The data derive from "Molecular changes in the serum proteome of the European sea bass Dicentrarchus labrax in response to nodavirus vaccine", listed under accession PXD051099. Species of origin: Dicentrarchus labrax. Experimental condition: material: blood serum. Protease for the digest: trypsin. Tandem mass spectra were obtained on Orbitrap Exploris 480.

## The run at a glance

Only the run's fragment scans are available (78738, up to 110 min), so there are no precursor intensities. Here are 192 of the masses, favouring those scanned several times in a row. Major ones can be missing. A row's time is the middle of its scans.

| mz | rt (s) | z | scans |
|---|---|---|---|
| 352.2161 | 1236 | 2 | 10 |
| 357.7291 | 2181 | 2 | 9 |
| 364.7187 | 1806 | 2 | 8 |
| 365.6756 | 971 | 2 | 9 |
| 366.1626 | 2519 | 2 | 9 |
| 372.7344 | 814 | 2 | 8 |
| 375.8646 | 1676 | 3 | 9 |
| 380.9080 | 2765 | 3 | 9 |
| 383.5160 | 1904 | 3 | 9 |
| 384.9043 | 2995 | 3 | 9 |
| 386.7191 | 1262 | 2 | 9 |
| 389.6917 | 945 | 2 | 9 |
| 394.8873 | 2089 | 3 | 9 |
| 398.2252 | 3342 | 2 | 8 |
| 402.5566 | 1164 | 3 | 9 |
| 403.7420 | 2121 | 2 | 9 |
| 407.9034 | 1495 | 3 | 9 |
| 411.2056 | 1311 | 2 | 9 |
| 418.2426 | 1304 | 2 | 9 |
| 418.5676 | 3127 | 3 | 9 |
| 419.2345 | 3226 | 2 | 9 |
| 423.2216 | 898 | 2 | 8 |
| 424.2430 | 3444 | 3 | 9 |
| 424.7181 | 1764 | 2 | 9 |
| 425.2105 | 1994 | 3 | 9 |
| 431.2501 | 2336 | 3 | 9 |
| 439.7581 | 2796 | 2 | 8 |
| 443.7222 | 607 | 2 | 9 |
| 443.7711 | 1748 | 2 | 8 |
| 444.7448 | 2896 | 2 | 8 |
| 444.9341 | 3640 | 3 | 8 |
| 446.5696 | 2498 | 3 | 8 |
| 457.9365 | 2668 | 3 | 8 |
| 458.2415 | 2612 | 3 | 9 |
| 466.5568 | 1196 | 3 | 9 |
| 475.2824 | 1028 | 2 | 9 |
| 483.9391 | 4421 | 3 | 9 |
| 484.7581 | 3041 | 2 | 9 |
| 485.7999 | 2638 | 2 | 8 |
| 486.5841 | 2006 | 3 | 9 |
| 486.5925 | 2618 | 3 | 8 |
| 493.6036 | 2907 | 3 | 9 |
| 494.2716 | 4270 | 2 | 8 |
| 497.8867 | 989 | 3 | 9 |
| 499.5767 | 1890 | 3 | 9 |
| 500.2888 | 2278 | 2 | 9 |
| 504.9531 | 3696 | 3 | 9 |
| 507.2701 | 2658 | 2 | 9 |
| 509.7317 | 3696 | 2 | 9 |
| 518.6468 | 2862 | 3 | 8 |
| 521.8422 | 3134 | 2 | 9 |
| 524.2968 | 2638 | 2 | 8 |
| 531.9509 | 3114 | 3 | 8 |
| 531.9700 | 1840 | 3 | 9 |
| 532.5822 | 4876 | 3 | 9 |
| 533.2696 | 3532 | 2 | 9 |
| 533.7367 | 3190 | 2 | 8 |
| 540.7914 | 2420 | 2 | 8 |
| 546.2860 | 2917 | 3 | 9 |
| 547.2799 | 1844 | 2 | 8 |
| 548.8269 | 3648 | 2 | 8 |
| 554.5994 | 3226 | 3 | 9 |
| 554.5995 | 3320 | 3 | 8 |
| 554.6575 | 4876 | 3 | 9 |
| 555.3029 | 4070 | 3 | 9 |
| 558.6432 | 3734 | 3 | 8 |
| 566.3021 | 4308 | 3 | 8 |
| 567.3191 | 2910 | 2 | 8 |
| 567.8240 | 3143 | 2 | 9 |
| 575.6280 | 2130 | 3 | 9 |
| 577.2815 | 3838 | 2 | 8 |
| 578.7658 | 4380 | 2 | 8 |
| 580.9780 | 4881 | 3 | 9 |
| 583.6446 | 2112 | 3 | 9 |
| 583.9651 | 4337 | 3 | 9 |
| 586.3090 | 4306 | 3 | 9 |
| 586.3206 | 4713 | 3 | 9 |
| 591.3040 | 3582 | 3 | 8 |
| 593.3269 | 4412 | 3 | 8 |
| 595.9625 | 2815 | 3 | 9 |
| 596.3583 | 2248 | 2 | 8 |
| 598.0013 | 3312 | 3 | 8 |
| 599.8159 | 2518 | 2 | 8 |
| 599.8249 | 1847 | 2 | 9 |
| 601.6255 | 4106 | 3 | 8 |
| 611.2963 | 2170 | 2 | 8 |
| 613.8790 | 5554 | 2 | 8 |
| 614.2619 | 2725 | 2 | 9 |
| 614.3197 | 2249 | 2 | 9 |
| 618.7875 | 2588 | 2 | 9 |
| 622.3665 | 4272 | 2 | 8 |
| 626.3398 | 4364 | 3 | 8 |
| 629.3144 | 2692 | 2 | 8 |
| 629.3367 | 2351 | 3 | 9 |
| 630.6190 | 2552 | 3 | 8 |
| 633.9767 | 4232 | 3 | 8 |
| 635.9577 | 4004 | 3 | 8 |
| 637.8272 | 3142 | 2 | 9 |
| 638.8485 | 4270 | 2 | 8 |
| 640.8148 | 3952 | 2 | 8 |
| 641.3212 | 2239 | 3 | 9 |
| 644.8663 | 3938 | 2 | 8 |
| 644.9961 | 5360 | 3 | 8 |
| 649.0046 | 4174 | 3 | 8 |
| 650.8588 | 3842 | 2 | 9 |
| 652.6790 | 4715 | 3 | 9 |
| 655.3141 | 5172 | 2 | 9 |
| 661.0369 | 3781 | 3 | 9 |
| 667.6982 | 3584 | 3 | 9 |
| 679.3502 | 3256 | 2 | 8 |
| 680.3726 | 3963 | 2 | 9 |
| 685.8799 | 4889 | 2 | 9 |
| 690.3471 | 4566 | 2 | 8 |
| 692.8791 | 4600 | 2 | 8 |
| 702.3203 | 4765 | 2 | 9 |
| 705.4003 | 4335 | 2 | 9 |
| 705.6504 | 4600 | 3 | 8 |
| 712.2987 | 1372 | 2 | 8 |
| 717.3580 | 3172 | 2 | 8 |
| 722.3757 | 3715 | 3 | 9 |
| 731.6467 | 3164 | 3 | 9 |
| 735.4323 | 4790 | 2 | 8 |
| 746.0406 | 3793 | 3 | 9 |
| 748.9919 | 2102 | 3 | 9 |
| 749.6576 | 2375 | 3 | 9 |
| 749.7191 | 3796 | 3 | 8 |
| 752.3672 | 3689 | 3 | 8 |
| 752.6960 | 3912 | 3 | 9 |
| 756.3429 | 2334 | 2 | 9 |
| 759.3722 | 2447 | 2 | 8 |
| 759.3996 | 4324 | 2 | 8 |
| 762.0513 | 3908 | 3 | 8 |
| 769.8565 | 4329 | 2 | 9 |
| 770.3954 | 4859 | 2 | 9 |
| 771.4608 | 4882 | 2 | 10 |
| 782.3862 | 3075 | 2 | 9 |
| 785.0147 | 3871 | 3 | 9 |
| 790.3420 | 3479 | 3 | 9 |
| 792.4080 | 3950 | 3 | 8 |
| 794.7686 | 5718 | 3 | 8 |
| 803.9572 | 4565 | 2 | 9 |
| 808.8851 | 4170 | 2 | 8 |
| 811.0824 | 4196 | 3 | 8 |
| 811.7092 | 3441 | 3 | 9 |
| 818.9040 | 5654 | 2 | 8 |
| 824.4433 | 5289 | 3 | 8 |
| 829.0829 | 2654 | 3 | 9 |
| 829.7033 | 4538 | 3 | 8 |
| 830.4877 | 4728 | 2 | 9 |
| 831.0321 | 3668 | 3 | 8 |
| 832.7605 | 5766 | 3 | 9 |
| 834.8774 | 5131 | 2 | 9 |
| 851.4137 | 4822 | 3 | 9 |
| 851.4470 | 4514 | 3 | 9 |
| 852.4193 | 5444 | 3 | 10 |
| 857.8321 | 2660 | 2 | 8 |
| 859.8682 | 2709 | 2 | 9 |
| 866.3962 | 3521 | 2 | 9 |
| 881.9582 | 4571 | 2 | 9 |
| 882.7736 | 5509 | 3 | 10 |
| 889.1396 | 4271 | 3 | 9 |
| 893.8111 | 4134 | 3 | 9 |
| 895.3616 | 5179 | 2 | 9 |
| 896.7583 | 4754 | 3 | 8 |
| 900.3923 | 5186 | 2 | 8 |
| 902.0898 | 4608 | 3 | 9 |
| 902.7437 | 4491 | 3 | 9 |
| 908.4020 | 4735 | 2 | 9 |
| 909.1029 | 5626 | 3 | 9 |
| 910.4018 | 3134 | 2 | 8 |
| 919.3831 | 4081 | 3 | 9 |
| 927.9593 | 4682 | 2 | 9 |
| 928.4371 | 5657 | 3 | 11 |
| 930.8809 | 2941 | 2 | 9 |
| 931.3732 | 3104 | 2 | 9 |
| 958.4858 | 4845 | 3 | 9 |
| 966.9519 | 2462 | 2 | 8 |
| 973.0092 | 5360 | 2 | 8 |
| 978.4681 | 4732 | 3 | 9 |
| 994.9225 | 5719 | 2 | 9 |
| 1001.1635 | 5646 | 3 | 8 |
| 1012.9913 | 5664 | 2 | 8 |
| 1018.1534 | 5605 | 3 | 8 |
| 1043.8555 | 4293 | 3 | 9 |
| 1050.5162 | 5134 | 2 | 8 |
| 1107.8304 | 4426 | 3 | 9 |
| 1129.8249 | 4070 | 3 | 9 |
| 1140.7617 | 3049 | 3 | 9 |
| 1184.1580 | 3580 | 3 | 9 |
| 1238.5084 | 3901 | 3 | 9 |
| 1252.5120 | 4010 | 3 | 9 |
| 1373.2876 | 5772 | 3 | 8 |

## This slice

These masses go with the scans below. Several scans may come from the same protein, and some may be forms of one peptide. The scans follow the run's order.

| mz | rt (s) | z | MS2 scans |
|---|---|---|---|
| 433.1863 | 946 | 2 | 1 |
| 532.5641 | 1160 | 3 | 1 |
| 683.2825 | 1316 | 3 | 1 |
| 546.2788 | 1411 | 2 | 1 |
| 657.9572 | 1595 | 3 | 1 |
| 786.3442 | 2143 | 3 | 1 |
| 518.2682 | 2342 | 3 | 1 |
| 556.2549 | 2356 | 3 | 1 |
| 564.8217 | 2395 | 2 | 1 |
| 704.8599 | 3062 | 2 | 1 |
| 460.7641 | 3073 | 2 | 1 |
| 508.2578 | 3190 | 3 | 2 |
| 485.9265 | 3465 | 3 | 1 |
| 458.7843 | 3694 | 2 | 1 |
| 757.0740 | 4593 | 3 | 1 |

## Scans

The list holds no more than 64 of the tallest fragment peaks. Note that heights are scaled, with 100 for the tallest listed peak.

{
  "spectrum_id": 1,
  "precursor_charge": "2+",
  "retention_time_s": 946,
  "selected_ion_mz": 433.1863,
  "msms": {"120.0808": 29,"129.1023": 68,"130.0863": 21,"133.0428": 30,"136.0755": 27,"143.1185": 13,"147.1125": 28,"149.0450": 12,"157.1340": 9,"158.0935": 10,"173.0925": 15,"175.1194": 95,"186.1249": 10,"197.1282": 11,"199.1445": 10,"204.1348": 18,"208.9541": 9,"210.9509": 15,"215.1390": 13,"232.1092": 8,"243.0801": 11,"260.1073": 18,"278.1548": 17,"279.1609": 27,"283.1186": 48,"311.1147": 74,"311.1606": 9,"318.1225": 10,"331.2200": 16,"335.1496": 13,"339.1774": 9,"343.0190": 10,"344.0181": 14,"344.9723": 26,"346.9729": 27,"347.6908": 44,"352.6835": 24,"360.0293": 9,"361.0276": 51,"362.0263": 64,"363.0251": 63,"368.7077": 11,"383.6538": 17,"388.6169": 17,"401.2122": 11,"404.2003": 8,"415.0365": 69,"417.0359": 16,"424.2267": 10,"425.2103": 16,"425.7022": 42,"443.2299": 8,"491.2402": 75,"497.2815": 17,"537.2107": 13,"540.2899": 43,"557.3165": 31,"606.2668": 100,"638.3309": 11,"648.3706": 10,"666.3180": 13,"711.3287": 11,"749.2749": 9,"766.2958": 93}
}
Putative peptide: VC[Carbamidomethyl]DGVC[Carbamidomethyl]R 98%
Assigned peaks: 175.1194 is y1; 335.1496 is y2; 491.2402 is y4; 606.2668 is y5; 766.2958 is y6; 383.6538 is y6(2+); 260.1073 is b2; 158.0935 is y1-17; 318.1225 is y2-17; 749.2749 is y6-17; 232.1092 is a2; 133.0428 is C(cam) immonium

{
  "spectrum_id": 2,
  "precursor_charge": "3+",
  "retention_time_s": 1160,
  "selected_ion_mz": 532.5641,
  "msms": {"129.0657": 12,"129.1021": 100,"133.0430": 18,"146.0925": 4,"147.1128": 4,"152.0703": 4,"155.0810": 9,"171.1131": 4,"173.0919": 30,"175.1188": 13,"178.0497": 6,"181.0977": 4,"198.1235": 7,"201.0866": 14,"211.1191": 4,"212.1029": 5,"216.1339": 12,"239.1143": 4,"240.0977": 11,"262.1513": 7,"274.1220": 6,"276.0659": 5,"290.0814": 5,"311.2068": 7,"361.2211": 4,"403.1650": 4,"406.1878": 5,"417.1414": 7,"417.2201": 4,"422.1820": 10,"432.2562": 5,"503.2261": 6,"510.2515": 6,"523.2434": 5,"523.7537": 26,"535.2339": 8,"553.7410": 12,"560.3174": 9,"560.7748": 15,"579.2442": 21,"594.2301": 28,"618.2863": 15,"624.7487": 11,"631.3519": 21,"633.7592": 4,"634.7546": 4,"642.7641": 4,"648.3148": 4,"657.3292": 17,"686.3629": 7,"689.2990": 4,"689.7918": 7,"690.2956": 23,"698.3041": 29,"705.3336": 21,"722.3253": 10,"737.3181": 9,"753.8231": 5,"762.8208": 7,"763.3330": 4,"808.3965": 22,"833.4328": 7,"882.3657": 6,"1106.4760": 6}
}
Putative peptide: AEC[Carbamidomethyl]DTGEKGLEC[Carbamidomethyl]AR 99%
Assigned peaks: 175.1188 is y1; 406.1878 is y3; 535.2339 is y4; 648.3148 is y5; 705.3336 is y6; 833.4328 is y7; 417.2201 is y7(2+); 510.2515 is y9(2+); 560.7748 is y10(2+); 618.2863 is y11(2+); 698.3041 is y12(2+); 762.8208 is y13(2+); 201.0866 is b2; 689.2990 is y12-18(2+); 689.7918 is y12-17(2+); 753.8231 is y13-18(2+); 173.0919 is a2; 403.1650 is LEC[Carbamidomethyl] internal; 133.0430 is C(cam) immonium

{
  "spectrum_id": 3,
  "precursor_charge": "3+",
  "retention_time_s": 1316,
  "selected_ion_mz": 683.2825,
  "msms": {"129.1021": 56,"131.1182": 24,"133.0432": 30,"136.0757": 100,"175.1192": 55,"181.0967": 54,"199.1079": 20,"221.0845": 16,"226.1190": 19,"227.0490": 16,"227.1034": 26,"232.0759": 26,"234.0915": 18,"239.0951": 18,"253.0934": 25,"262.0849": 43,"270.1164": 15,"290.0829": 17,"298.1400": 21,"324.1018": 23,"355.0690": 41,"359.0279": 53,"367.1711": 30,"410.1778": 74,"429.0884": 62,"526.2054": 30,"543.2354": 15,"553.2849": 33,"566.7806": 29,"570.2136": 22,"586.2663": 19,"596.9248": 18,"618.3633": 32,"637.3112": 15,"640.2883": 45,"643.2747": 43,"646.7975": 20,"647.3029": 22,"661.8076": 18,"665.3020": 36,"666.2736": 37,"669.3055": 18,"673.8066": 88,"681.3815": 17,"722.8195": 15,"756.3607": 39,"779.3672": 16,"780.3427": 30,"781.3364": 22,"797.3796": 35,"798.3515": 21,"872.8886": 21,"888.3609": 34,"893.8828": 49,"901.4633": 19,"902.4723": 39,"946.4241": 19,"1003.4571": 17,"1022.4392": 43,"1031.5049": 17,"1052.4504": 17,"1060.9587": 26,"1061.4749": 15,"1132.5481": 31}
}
Putative peptide: TC[Carbamidomethyl]PQGSMYTPSKGEC[Carbamidomethyl]C[Carbamidomethyl]GK 60%
Assigned peaks: 1022.4392 is y9; 781.3364 is y14(2+); 893.8828 is y16(2+); 262.0849 is b2; 129.1021 is y1-18; 526.2054 is b5-18; 234.0915 is a2; 133.0432 is C(cam) immonium; 136.0757 is Y immonium

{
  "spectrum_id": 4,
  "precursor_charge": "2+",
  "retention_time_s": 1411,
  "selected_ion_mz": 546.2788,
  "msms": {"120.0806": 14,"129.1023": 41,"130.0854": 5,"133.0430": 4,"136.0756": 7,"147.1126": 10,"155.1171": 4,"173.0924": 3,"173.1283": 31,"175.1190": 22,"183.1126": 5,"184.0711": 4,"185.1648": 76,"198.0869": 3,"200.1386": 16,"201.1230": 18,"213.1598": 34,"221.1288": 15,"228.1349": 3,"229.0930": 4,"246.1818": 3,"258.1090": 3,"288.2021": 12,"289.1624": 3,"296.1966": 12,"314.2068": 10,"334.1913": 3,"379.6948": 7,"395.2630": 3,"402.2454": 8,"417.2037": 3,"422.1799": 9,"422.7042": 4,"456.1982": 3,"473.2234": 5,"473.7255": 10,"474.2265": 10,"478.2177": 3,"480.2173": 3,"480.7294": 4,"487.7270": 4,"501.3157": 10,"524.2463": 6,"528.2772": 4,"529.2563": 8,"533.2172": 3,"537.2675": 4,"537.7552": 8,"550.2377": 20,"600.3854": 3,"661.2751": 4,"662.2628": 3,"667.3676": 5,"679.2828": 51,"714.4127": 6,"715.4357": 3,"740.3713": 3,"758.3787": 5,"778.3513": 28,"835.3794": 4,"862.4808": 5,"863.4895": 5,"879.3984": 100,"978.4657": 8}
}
Putative peptide: LVTVEQSC[Carbamidomethyl]R 99%
Assigned peaks: 175.1190 is y1; 422.1799 is y3; 550.2377 is y4; 679.2828 is y5; 778.3513 is y6; 879.3984 is y7; 978.4657 is y8; 213.1598 is b2; 314.2068 is b3; 533.2172 is y4-17; 661.2751 is y5-18; 480.7294 is y8-18(2+); 296.1966 is b3-18; 395.2630 is b4-18; 185.1648 is a2; 173.1283 is VT-28 internal; 183.1126 is VT-18 internal; 201.1230 is VT internal; 258.1090 is EQ internal; 133.0430 is C(cam) immonium

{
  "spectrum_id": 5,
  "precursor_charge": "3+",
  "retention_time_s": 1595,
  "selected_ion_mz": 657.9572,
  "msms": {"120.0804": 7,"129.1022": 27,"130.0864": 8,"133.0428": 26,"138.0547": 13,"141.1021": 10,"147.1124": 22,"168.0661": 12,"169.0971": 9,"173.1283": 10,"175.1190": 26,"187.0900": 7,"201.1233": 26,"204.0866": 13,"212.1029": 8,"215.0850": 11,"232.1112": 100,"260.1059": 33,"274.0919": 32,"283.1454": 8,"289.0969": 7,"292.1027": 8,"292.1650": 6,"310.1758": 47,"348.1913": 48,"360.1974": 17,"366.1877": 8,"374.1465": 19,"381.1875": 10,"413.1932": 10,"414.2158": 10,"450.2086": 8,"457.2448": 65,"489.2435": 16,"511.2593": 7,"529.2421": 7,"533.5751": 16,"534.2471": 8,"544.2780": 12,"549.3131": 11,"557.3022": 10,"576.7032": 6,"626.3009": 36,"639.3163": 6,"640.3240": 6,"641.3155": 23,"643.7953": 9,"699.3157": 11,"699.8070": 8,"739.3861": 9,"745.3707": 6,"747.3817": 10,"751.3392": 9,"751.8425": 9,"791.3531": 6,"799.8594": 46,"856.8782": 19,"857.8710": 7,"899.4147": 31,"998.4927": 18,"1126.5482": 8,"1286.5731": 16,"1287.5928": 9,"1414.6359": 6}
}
Putative peptide: C[Carbamidomethyl]VNPSQC[Carbamidomethyl]QVC[Carbamidomethyl]IHEGQR 99%
Assigned peaks: 175.1190 is y1; 360.1974 is y3; 489.2435 is y4; 626.3009 is y5; 739.3861 is y6; 899.4147 is y7; 450.2086 is y7(2+); 998.4927 is y8; 1126.5482 is y9; 1286.5731 is y10; 643.7953 is y10(2+); 1414.6359 is y11; 751.3392 is y12(2+); 799.8594 is y13(2+); 533.5751 is y13(3+); 856.8782 is y14(2+); 260.1059 is b2; 374.1465 is b3; 699.3157 is y11-17(2+); 791.3531 is y13-17(2+); 133.0428 is a1; 232.1112 is a2; 212.1029 is NP internal; 289.0969 is QC[Carbamidomethyl] internal; 751.8425 is y12(2+)+i

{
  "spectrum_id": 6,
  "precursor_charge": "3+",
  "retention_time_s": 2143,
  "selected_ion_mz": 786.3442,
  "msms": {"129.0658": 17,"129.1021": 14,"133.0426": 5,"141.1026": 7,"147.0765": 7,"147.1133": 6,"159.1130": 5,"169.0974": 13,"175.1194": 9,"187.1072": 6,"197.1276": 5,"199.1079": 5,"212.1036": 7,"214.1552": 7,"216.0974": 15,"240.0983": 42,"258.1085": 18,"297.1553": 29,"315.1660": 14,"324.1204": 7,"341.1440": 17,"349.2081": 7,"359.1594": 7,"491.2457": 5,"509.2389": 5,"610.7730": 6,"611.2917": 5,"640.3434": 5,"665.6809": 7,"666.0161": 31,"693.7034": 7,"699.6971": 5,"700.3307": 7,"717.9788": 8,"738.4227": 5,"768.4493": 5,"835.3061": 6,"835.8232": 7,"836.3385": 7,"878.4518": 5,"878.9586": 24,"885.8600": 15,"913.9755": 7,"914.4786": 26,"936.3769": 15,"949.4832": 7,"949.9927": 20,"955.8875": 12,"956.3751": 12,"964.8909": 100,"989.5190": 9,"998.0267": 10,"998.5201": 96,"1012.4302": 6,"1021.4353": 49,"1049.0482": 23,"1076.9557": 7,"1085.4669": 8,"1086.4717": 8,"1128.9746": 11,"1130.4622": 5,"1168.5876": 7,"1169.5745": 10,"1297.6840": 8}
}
Putative peptide: VSQIGTTC[Carbamidomethyl]C[Carbamidomethyl]ELC[Carbamidomethyl]TEPEC[Carbamidomethyl]RR as its M+1 isotope 99%
Assigned peaks: 175.1194 is y1; 491.2457 is y3; 610.7730 is y9(2+); 885.8600 is y13(2+); 936.3769 is y14(2+); 964.8909 is y15(2+); 1021.4353 is y16(2+); 1085.4669 is y17(2+); 1128.9746 is y18(2+); 187.1072 is b2; 315.1660 is b3; 700.3307 is y5-17; 955.8875 is y15-18(2+); 956.3751 is y15-17(2+); 1012.4302 is y16-18(2+); 1076.9557 is y17-17(2+); 169.0974 is b2-18; 297.1553 is b3-18; 159.1130 is a2; 133.0426 is C(cam) immonium

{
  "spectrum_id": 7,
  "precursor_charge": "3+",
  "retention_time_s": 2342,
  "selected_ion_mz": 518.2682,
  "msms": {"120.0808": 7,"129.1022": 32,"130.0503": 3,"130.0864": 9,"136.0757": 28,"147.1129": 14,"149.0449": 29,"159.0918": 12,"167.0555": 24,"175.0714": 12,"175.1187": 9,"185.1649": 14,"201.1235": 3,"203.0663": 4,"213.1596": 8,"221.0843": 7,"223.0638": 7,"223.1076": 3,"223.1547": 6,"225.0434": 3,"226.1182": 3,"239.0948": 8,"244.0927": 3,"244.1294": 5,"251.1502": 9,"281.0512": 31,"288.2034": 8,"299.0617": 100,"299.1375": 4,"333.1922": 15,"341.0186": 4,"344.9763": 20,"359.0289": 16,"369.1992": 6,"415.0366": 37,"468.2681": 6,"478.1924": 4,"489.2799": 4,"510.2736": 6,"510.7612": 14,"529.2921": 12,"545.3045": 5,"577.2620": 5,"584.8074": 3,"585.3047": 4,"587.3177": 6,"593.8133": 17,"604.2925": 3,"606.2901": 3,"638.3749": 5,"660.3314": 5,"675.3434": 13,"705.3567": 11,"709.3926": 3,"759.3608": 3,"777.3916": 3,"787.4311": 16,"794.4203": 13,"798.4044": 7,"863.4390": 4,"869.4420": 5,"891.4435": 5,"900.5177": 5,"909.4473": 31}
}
Putative peptide: VLVENEAC[Carbamidomethyl]GIVGHR 90%
Assigned peaks: 175.1187 is y1; 369.1992 is y3; 468.2681 is y4; 638.3749 is y6; 798.4044 is y7; 869.4420 is y8; 213.1596 is b2; 185.1649 is a2

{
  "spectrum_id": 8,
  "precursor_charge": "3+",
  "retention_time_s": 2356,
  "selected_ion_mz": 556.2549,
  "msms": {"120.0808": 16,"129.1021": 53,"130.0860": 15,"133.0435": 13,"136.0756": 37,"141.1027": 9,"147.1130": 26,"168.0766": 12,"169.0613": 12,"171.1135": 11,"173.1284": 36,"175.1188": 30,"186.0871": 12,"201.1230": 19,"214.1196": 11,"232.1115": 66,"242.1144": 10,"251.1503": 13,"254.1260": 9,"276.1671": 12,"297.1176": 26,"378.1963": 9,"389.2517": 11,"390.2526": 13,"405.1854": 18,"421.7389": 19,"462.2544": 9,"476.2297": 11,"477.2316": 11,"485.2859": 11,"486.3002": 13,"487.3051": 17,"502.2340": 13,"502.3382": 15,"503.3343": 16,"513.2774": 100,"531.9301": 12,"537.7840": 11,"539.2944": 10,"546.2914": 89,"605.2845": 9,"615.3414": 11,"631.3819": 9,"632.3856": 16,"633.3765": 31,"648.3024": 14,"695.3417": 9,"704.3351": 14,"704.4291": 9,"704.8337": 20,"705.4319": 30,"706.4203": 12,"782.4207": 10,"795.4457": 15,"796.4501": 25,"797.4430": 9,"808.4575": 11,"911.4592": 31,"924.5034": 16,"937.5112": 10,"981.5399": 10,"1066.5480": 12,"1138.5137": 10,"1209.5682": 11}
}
Putative peptide: C[Carbamidomethyl]VPTAC[Carbamidomethyl]FMQRPDGK 90%
Assigned peaks: 147.1130 is y1; 1138.5137 is y9; 1209.5682 is y10; 605.2845 is y10(2+); 704.3351 is y12(2+); 129.1021 is y1-18; 130.0860 is y1-17; 695.3417 is y12-18(2+); 133.0435 is a1; 232.1115 is a2; 120.0808 is F immonium; 704.8337 is y12(2+)+i

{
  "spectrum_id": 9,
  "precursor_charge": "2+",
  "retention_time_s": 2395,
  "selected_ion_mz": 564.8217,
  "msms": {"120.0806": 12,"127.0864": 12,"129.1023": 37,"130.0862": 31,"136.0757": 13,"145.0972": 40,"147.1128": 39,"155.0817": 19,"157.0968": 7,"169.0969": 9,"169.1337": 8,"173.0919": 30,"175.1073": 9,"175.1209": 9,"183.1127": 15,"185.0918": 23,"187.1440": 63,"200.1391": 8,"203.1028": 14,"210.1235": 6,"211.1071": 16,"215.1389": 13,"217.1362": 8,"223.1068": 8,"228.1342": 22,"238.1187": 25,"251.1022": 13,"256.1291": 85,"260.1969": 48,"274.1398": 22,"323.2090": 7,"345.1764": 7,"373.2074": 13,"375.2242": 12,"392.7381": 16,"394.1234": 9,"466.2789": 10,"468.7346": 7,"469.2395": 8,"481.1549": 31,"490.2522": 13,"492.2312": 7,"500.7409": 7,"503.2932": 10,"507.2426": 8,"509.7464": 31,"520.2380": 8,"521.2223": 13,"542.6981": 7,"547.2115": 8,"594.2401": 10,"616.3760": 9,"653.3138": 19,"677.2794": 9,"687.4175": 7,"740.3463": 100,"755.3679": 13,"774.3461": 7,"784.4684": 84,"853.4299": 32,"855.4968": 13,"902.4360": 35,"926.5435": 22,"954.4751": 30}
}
Putative peptide: TTAAPALGSALR 99%
Assigned peaks: 175.1209 is y1; 503.2932 is y5; 616.3760 is y6; 687.4175 is y7; 784.4684 is y8; 392.7381 is y8(2+); 855.4968 is y9; 926.5435 is y10; 203.1028 is b2; 274.1398 is b3; 345.1764 is b4; 185.0918 is b2-18; 256.1291 is b3-18; 175.1073 is a2
Probable co-eluting peptide: ATTISYDDIK, charge 2, m/z 563.79; its peaks: 147.1128 is y1; 173.0919 is b2; 260.1969 is y2; 375.2242 is y3; 490.2522 is y4; 653.3138 is y5; 740.3463 is y6; 853.4299 is y7; 954.4751 is y8

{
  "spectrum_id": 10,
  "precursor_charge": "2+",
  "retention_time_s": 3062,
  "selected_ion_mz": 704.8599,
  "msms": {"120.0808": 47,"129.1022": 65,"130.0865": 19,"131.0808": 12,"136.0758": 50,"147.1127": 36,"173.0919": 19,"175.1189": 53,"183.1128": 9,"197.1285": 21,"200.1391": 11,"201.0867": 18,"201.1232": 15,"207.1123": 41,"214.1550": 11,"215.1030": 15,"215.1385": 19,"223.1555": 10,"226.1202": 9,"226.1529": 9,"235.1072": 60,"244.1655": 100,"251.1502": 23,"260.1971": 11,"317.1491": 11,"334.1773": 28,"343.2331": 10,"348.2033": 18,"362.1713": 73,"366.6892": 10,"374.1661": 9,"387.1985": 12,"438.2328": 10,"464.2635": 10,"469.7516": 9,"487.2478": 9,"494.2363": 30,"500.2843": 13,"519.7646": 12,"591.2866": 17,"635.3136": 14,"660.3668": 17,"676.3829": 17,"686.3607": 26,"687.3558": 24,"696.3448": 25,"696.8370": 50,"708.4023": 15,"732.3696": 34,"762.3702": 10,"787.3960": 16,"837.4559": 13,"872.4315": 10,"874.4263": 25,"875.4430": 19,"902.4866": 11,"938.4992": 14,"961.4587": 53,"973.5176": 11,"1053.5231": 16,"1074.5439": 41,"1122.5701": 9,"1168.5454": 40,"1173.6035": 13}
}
Putative peptide: AYVLSSTGELPDR as its M+1 isotope 99%
Assigned peaks: 175.1189 is y1; 387.1985 is y3; 500.2843 is y4; 787.3960 is y7; 874.4263 is y8; 961.4587 is y9; 1074.5439 is y10; 1173.6035 is y11; 235.1072 is b2; 334.1773 is b3; 207.1123 is a2; 136.0758 is Y immonium

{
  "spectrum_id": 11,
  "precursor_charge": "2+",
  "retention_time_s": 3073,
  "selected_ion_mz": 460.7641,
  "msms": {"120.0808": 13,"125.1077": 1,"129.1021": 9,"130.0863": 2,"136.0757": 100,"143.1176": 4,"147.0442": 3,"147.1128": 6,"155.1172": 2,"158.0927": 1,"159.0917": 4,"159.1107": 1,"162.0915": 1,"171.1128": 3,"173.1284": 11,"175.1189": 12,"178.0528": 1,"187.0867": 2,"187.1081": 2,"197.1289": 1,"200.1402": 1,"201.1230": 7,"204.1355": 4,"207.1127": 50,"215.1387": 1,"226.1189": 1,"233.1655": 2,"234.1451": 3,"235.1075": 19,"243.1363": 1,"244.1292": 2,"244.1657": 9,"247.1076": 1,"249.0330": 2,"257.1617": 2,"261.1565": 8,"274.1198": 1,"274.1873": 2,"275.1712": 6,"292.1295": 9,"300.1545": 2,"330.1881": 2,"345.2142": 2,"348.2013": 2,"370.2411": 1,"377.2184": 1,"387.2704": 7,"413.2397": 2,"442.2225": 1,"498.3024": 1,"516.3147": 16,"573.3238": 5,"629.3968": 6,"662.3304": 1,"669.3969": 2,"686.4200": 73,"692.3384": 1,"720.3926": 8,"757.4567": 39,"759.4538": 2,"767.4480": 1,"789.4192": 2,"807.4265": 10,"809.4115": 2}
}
Putative peptide: YAGLELVR 99%
Assigned peaks: 175.1189 is y1; 274.1873 is y2; 387.2704 is y3; 516.3147 is y4; 629.3968 is y5; 686.4200 is y6; 757.4567 is y7; 235.1075 is b2; 292.1295 is b3; 158.0927 is y1-17; 257.1617 is y2-17; 370.2411 is y3-17; 498.3024 is y4-18; 669.3969 is y6-17; 274.1198 is b3-18; 207.1127 is a2; 143.1176 is GL-28 internal; 171.1128 is GL internal; 215.1387 is LE-28 internal; 243.1363 is LE internal; 300.1545 is GLE internal; 413.2397 is GLEL internal; 136.0757 is Y immonium

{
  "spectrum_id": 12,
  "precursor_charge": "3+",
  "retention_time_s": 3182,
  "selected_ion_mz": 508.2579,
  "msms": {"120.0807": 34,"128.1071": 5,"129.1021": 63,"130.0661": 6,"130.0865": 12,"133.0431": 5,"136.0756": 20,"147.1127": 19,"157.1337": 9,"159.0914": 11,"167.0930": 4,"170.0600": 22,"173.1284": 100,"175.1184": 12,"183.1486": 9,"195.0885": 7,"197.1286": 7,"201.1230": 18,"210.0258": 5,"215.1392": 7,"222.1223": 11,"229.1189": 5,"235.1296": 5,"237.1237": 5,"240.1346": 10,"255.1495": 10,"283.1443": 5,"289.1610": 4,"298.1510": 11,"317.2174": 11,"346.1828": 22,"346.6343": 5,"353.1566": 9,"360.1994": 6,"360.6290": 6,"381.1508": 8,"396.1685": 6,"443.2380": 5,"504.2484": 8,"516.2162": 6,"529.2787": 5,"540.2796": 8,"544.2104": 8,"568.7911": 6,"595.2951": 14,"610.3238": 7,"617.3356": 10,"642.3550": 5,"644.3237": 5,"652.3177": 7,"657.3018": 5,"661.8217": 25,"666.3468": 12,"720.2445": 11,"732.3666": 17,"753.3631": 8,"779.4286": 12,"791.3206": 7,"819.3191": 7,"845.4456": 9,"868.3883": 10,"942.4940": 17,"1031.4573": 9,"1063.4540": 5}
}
Putative peptide: TVGEGHYISFDGLK 99%
Assigned peaks: 147.1127 is y1; 317.2174 is y3; 666.3468 is y6; 779.4286 is y7; 942.4940 is y8; 540.2796 is y9(2+); 568.7911 is y10(2+); 661.8217 is y12(2+); 201.1230 is b2; 129.1021 is y1-18; 130.0865 is y1-17; 240.1346 is b3-18; 173.1284 is a2; 167.0930 is GH-28 internal; 195.0885 is GH internal; 381.1508 is GEGH internal; 120.0807 is F immonium; 136.0756 is Y immonium

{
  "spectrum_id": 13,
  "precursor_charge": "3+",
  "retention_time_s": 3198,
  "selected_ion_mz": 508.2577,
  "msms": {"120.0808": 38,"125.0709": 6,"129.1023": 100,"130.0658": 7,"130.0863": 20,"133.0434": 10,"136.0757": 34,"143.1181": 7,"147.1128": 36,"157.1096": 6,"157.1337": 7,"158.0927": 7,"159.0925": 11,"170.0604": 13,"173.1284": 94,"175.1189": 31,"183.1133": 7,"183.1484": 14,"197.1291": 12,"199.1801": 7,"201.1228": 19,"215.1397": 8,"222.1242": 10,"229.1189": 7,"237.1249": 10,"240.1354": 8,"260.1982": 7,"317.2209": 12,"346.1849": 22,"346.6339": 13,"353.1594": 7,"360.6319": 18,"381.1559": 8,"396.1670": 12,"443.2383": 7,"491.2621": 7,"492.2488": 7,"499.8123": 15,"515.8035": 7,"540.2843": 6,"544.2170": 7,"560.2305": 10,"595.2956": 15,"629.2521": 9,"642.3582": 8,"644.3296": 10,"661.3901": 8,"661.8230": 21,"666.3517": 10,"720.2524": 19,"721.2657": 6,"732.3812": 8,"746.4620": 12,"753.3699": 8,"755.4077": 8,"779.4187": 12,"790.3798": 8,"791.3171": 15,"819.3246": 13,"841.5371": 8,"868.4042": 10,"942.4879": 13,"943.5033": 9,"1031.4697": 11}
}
Same precursor as scan 12 and at about the same time. Recurring here: that scan's b2, y1, y3, y6, y7, y8, y9(2+) and y12(2+).
Putative peptide: TVGEGHYISFDGLK 99%
Assigned peaks: 147.1128 is y1; 260.1982 is y2; 317.2209 is y3; 666.3517 is y6; 779.4187 is y7; 942.4879 is y8; 540.2843 is y9(2+); 661.8230 is y12(2+); 201.1228 is b2; 129.1023 is y1-18; 130.0863 is y1-17; 183.1133 is b2-18; 240.1354 is b3-18; 173.1284 is a2; 120.0808 is F immonium; 136.0757 is Y immonium

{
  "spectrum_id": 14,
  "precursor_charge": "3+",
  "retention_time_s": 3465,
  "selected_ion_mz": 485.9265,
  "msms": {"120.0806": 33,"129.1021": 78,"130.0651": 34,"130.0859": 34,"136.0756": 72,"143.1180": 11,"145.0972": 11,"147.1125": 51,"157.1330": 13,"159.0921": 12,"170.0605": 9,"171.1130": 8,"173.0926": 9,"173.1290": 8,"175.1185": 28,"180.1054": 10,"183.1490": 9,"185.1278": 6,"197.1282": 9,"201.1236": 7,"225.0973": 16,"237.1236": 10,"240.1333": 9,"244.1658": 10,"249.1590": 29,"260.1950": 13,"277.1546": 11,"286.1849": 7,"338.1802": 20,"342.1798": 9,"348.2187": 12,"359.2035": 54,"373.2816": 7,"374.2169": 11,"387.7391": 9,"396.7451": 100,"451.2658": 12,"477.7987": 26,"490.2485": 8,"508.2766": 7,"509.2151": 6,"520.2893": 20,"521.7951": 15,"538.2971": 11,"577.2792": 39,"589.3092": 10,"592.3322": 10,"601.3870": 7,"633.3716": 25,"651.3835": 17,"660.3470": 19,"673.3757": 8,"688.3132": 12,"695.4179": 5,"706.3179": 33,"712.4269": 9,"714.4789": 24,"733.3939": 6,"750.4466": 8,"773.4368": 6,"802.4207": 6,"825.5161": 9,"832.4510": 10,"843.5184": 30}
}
Putative peptide: SHLLSLVESMPSR 99%
Assigned peaks: 175.1185 is y1; 359.2035 is y3; 180.1054 is y3(2+); 490.2485 is y4; 577.2792 is y5; 706.3179 is y6; 225.0973 is b2; 338.1802 is b3; 451.2658 is b4; 538.2971 is b5; 651.3835 is b6; 750.4466 is b7; 342.1798 is y3-17; 688.3132 is y6-18; 520.2893 is b5-18; 633.3716 is b6-18

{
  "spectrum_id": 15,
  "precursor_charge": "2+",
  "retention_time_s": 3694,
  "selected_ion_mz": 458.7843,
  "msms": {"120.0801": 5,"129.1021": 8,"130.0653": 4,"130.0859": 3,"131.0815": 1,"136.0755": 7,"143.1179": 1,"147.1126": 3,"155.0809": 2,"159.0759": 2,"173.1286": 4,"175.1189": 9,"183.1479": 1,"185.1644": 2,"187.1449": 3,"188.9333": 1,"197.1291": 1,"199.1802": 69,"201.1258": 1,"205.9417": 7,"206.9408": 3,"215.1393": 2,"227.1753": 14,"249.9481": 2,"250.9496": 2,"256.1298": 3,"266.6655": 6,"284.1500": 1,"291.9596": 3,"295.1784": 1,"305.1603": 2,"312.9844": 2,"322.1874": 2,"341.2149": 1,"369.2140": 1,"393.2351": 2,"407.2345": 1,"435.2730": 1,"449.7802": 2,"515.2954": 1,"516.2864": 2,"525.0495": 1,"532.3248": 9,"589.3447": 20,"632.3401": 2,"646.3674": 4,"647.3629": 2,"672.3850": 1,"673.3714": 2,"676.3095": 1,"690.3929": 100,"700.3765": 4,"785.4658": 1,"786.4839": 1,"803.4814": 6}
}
Putative peptide: LITGPLFR 99%
Assigned peaks: 175.1189 is y1; 322.1874 is y2; 435.2730 is y3; 532.3248 is y4; 266.6655 is y4(2+); 589.3447 is y5; 295.1784 is y5(2+); 690.3929 is y6; 803.4814 is y7; 227.1753 is b2; 305.1603 is y2-17; 515.2954 is y4-17; 672.3850 is y6-18; 673.3714 is y6-17; 785.4658 is y7-18; 393.2351 is y7-18(2+); 199.1802 is a2; 449.7802 is precursor-18(2+); 131.0815 is TG-28 internal; 155.0809 is GP internal; 159.0759 is TG internal; 187.1449 is IT-28 internal; 197.1291 is IT-18 internal; 215.1393 is IT internal; 256.1298 is TGP internal; 369.2140 is ITGP internal; 120.0801 is F immonium

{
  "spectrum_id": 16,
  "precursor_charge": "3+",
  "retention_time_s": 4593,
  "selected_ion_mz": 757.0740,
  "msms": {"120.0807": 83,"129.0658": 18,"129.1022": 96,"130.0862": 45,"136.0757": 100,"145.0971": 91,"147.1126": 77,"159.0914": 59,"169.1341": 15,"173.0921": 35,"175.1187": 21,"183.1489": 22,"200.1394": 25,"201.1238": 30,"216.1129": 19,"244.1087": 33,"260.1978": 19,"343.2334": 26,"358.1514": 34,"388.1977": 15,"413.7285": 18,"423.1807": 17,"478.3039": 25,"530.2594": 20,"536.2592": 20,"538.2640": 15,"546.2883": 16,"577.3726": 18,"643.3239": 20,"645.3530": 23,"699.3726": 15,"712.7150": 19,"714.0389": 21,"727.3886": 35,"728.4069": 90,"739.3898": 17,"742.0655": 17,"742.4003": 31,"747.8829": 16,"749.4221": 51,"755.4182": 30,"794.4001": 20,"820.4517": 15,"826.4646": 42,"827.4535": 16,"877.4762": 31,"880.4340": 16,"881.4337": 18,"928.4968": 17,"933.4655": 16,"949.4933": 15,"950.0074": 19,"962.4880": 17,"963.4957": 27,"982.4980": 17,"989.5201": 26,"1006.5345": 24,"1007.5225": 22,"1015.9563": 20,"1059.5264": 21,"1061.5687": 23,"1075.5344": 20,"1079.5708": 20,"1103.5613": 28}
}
Putative peptide: no reliable match

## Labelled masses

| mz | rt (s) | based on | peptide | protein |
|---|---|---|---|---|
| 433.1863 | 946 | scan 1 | VC[Carbamidomethyl]DGVC[Carbamidomethyl]R | vwf |
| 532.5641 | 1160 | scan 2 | AEC[Carbamidomethyl]DTGEKGLEC[Carbamidomethyl]AR | vwf |
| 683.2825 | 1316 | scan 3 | TC[Carbamidomethyl]PQGSMYTPSKGEC[Carbamidomethyl]C[Carbamidomethyl]GK (uncertain) | vwf, if the peptide is right |
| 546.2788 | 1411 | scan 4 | LVTVEQSC[Carbamidomethyl]R | vwf |
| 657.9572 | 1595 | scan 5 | C[Carbamidomethyl]VNPSQC[Carbamidomethyl]QVC[Carbamidomethyl]IHEGQR | vwf |
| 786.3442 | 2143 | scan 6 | VSQIGTTC[Carbamidomethyl]C[Carbamidomethyl]ELC[Carbamidomethyl]TEPEC[Carbamidomethyl]RR as its M+1 isotope | vwf |
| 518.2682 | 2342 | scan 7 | VLVENEAC[Carbamidomethyl]GIVGHR | vwf |
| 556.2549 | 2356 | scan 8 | C[Carbamidomethyl]VPTAC[Carbamidomethyl]FMQRPDGK | vwf |
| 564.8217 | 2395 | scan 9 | TTAAPALGSALR | vwf |
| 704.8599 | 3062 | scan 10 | AYVLSSTGELPDR as its M+1 isotope | vwf |
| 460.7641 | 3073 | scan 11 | YAGLELVR | vwf |
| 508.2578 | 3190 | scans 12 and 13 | TVGEGHYISFDGLK | vwf |
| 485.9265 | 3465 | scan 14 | SHLLSLVESMPSR | vwf |
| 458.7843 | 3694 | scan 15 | LITGPLFR | vwf |
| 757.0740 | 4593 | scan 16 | unknown | - |

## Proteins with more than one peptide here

- Scans 1, 2, 4, 5, 6, 7, 8, 9, 10, 11, 12, 13, 14 and 15: 13 peptides of von Willebrand factor (vwf, A0A8C4DJT8). These scans cover residues 770-783, 855-875, 900-913, 1041-1057, 1181-1196, 1418-1430, 1770-1794, 2062-2069, 2684-2697 and 2748-2766 of its 2852 residues. Scan 3 may belong here too.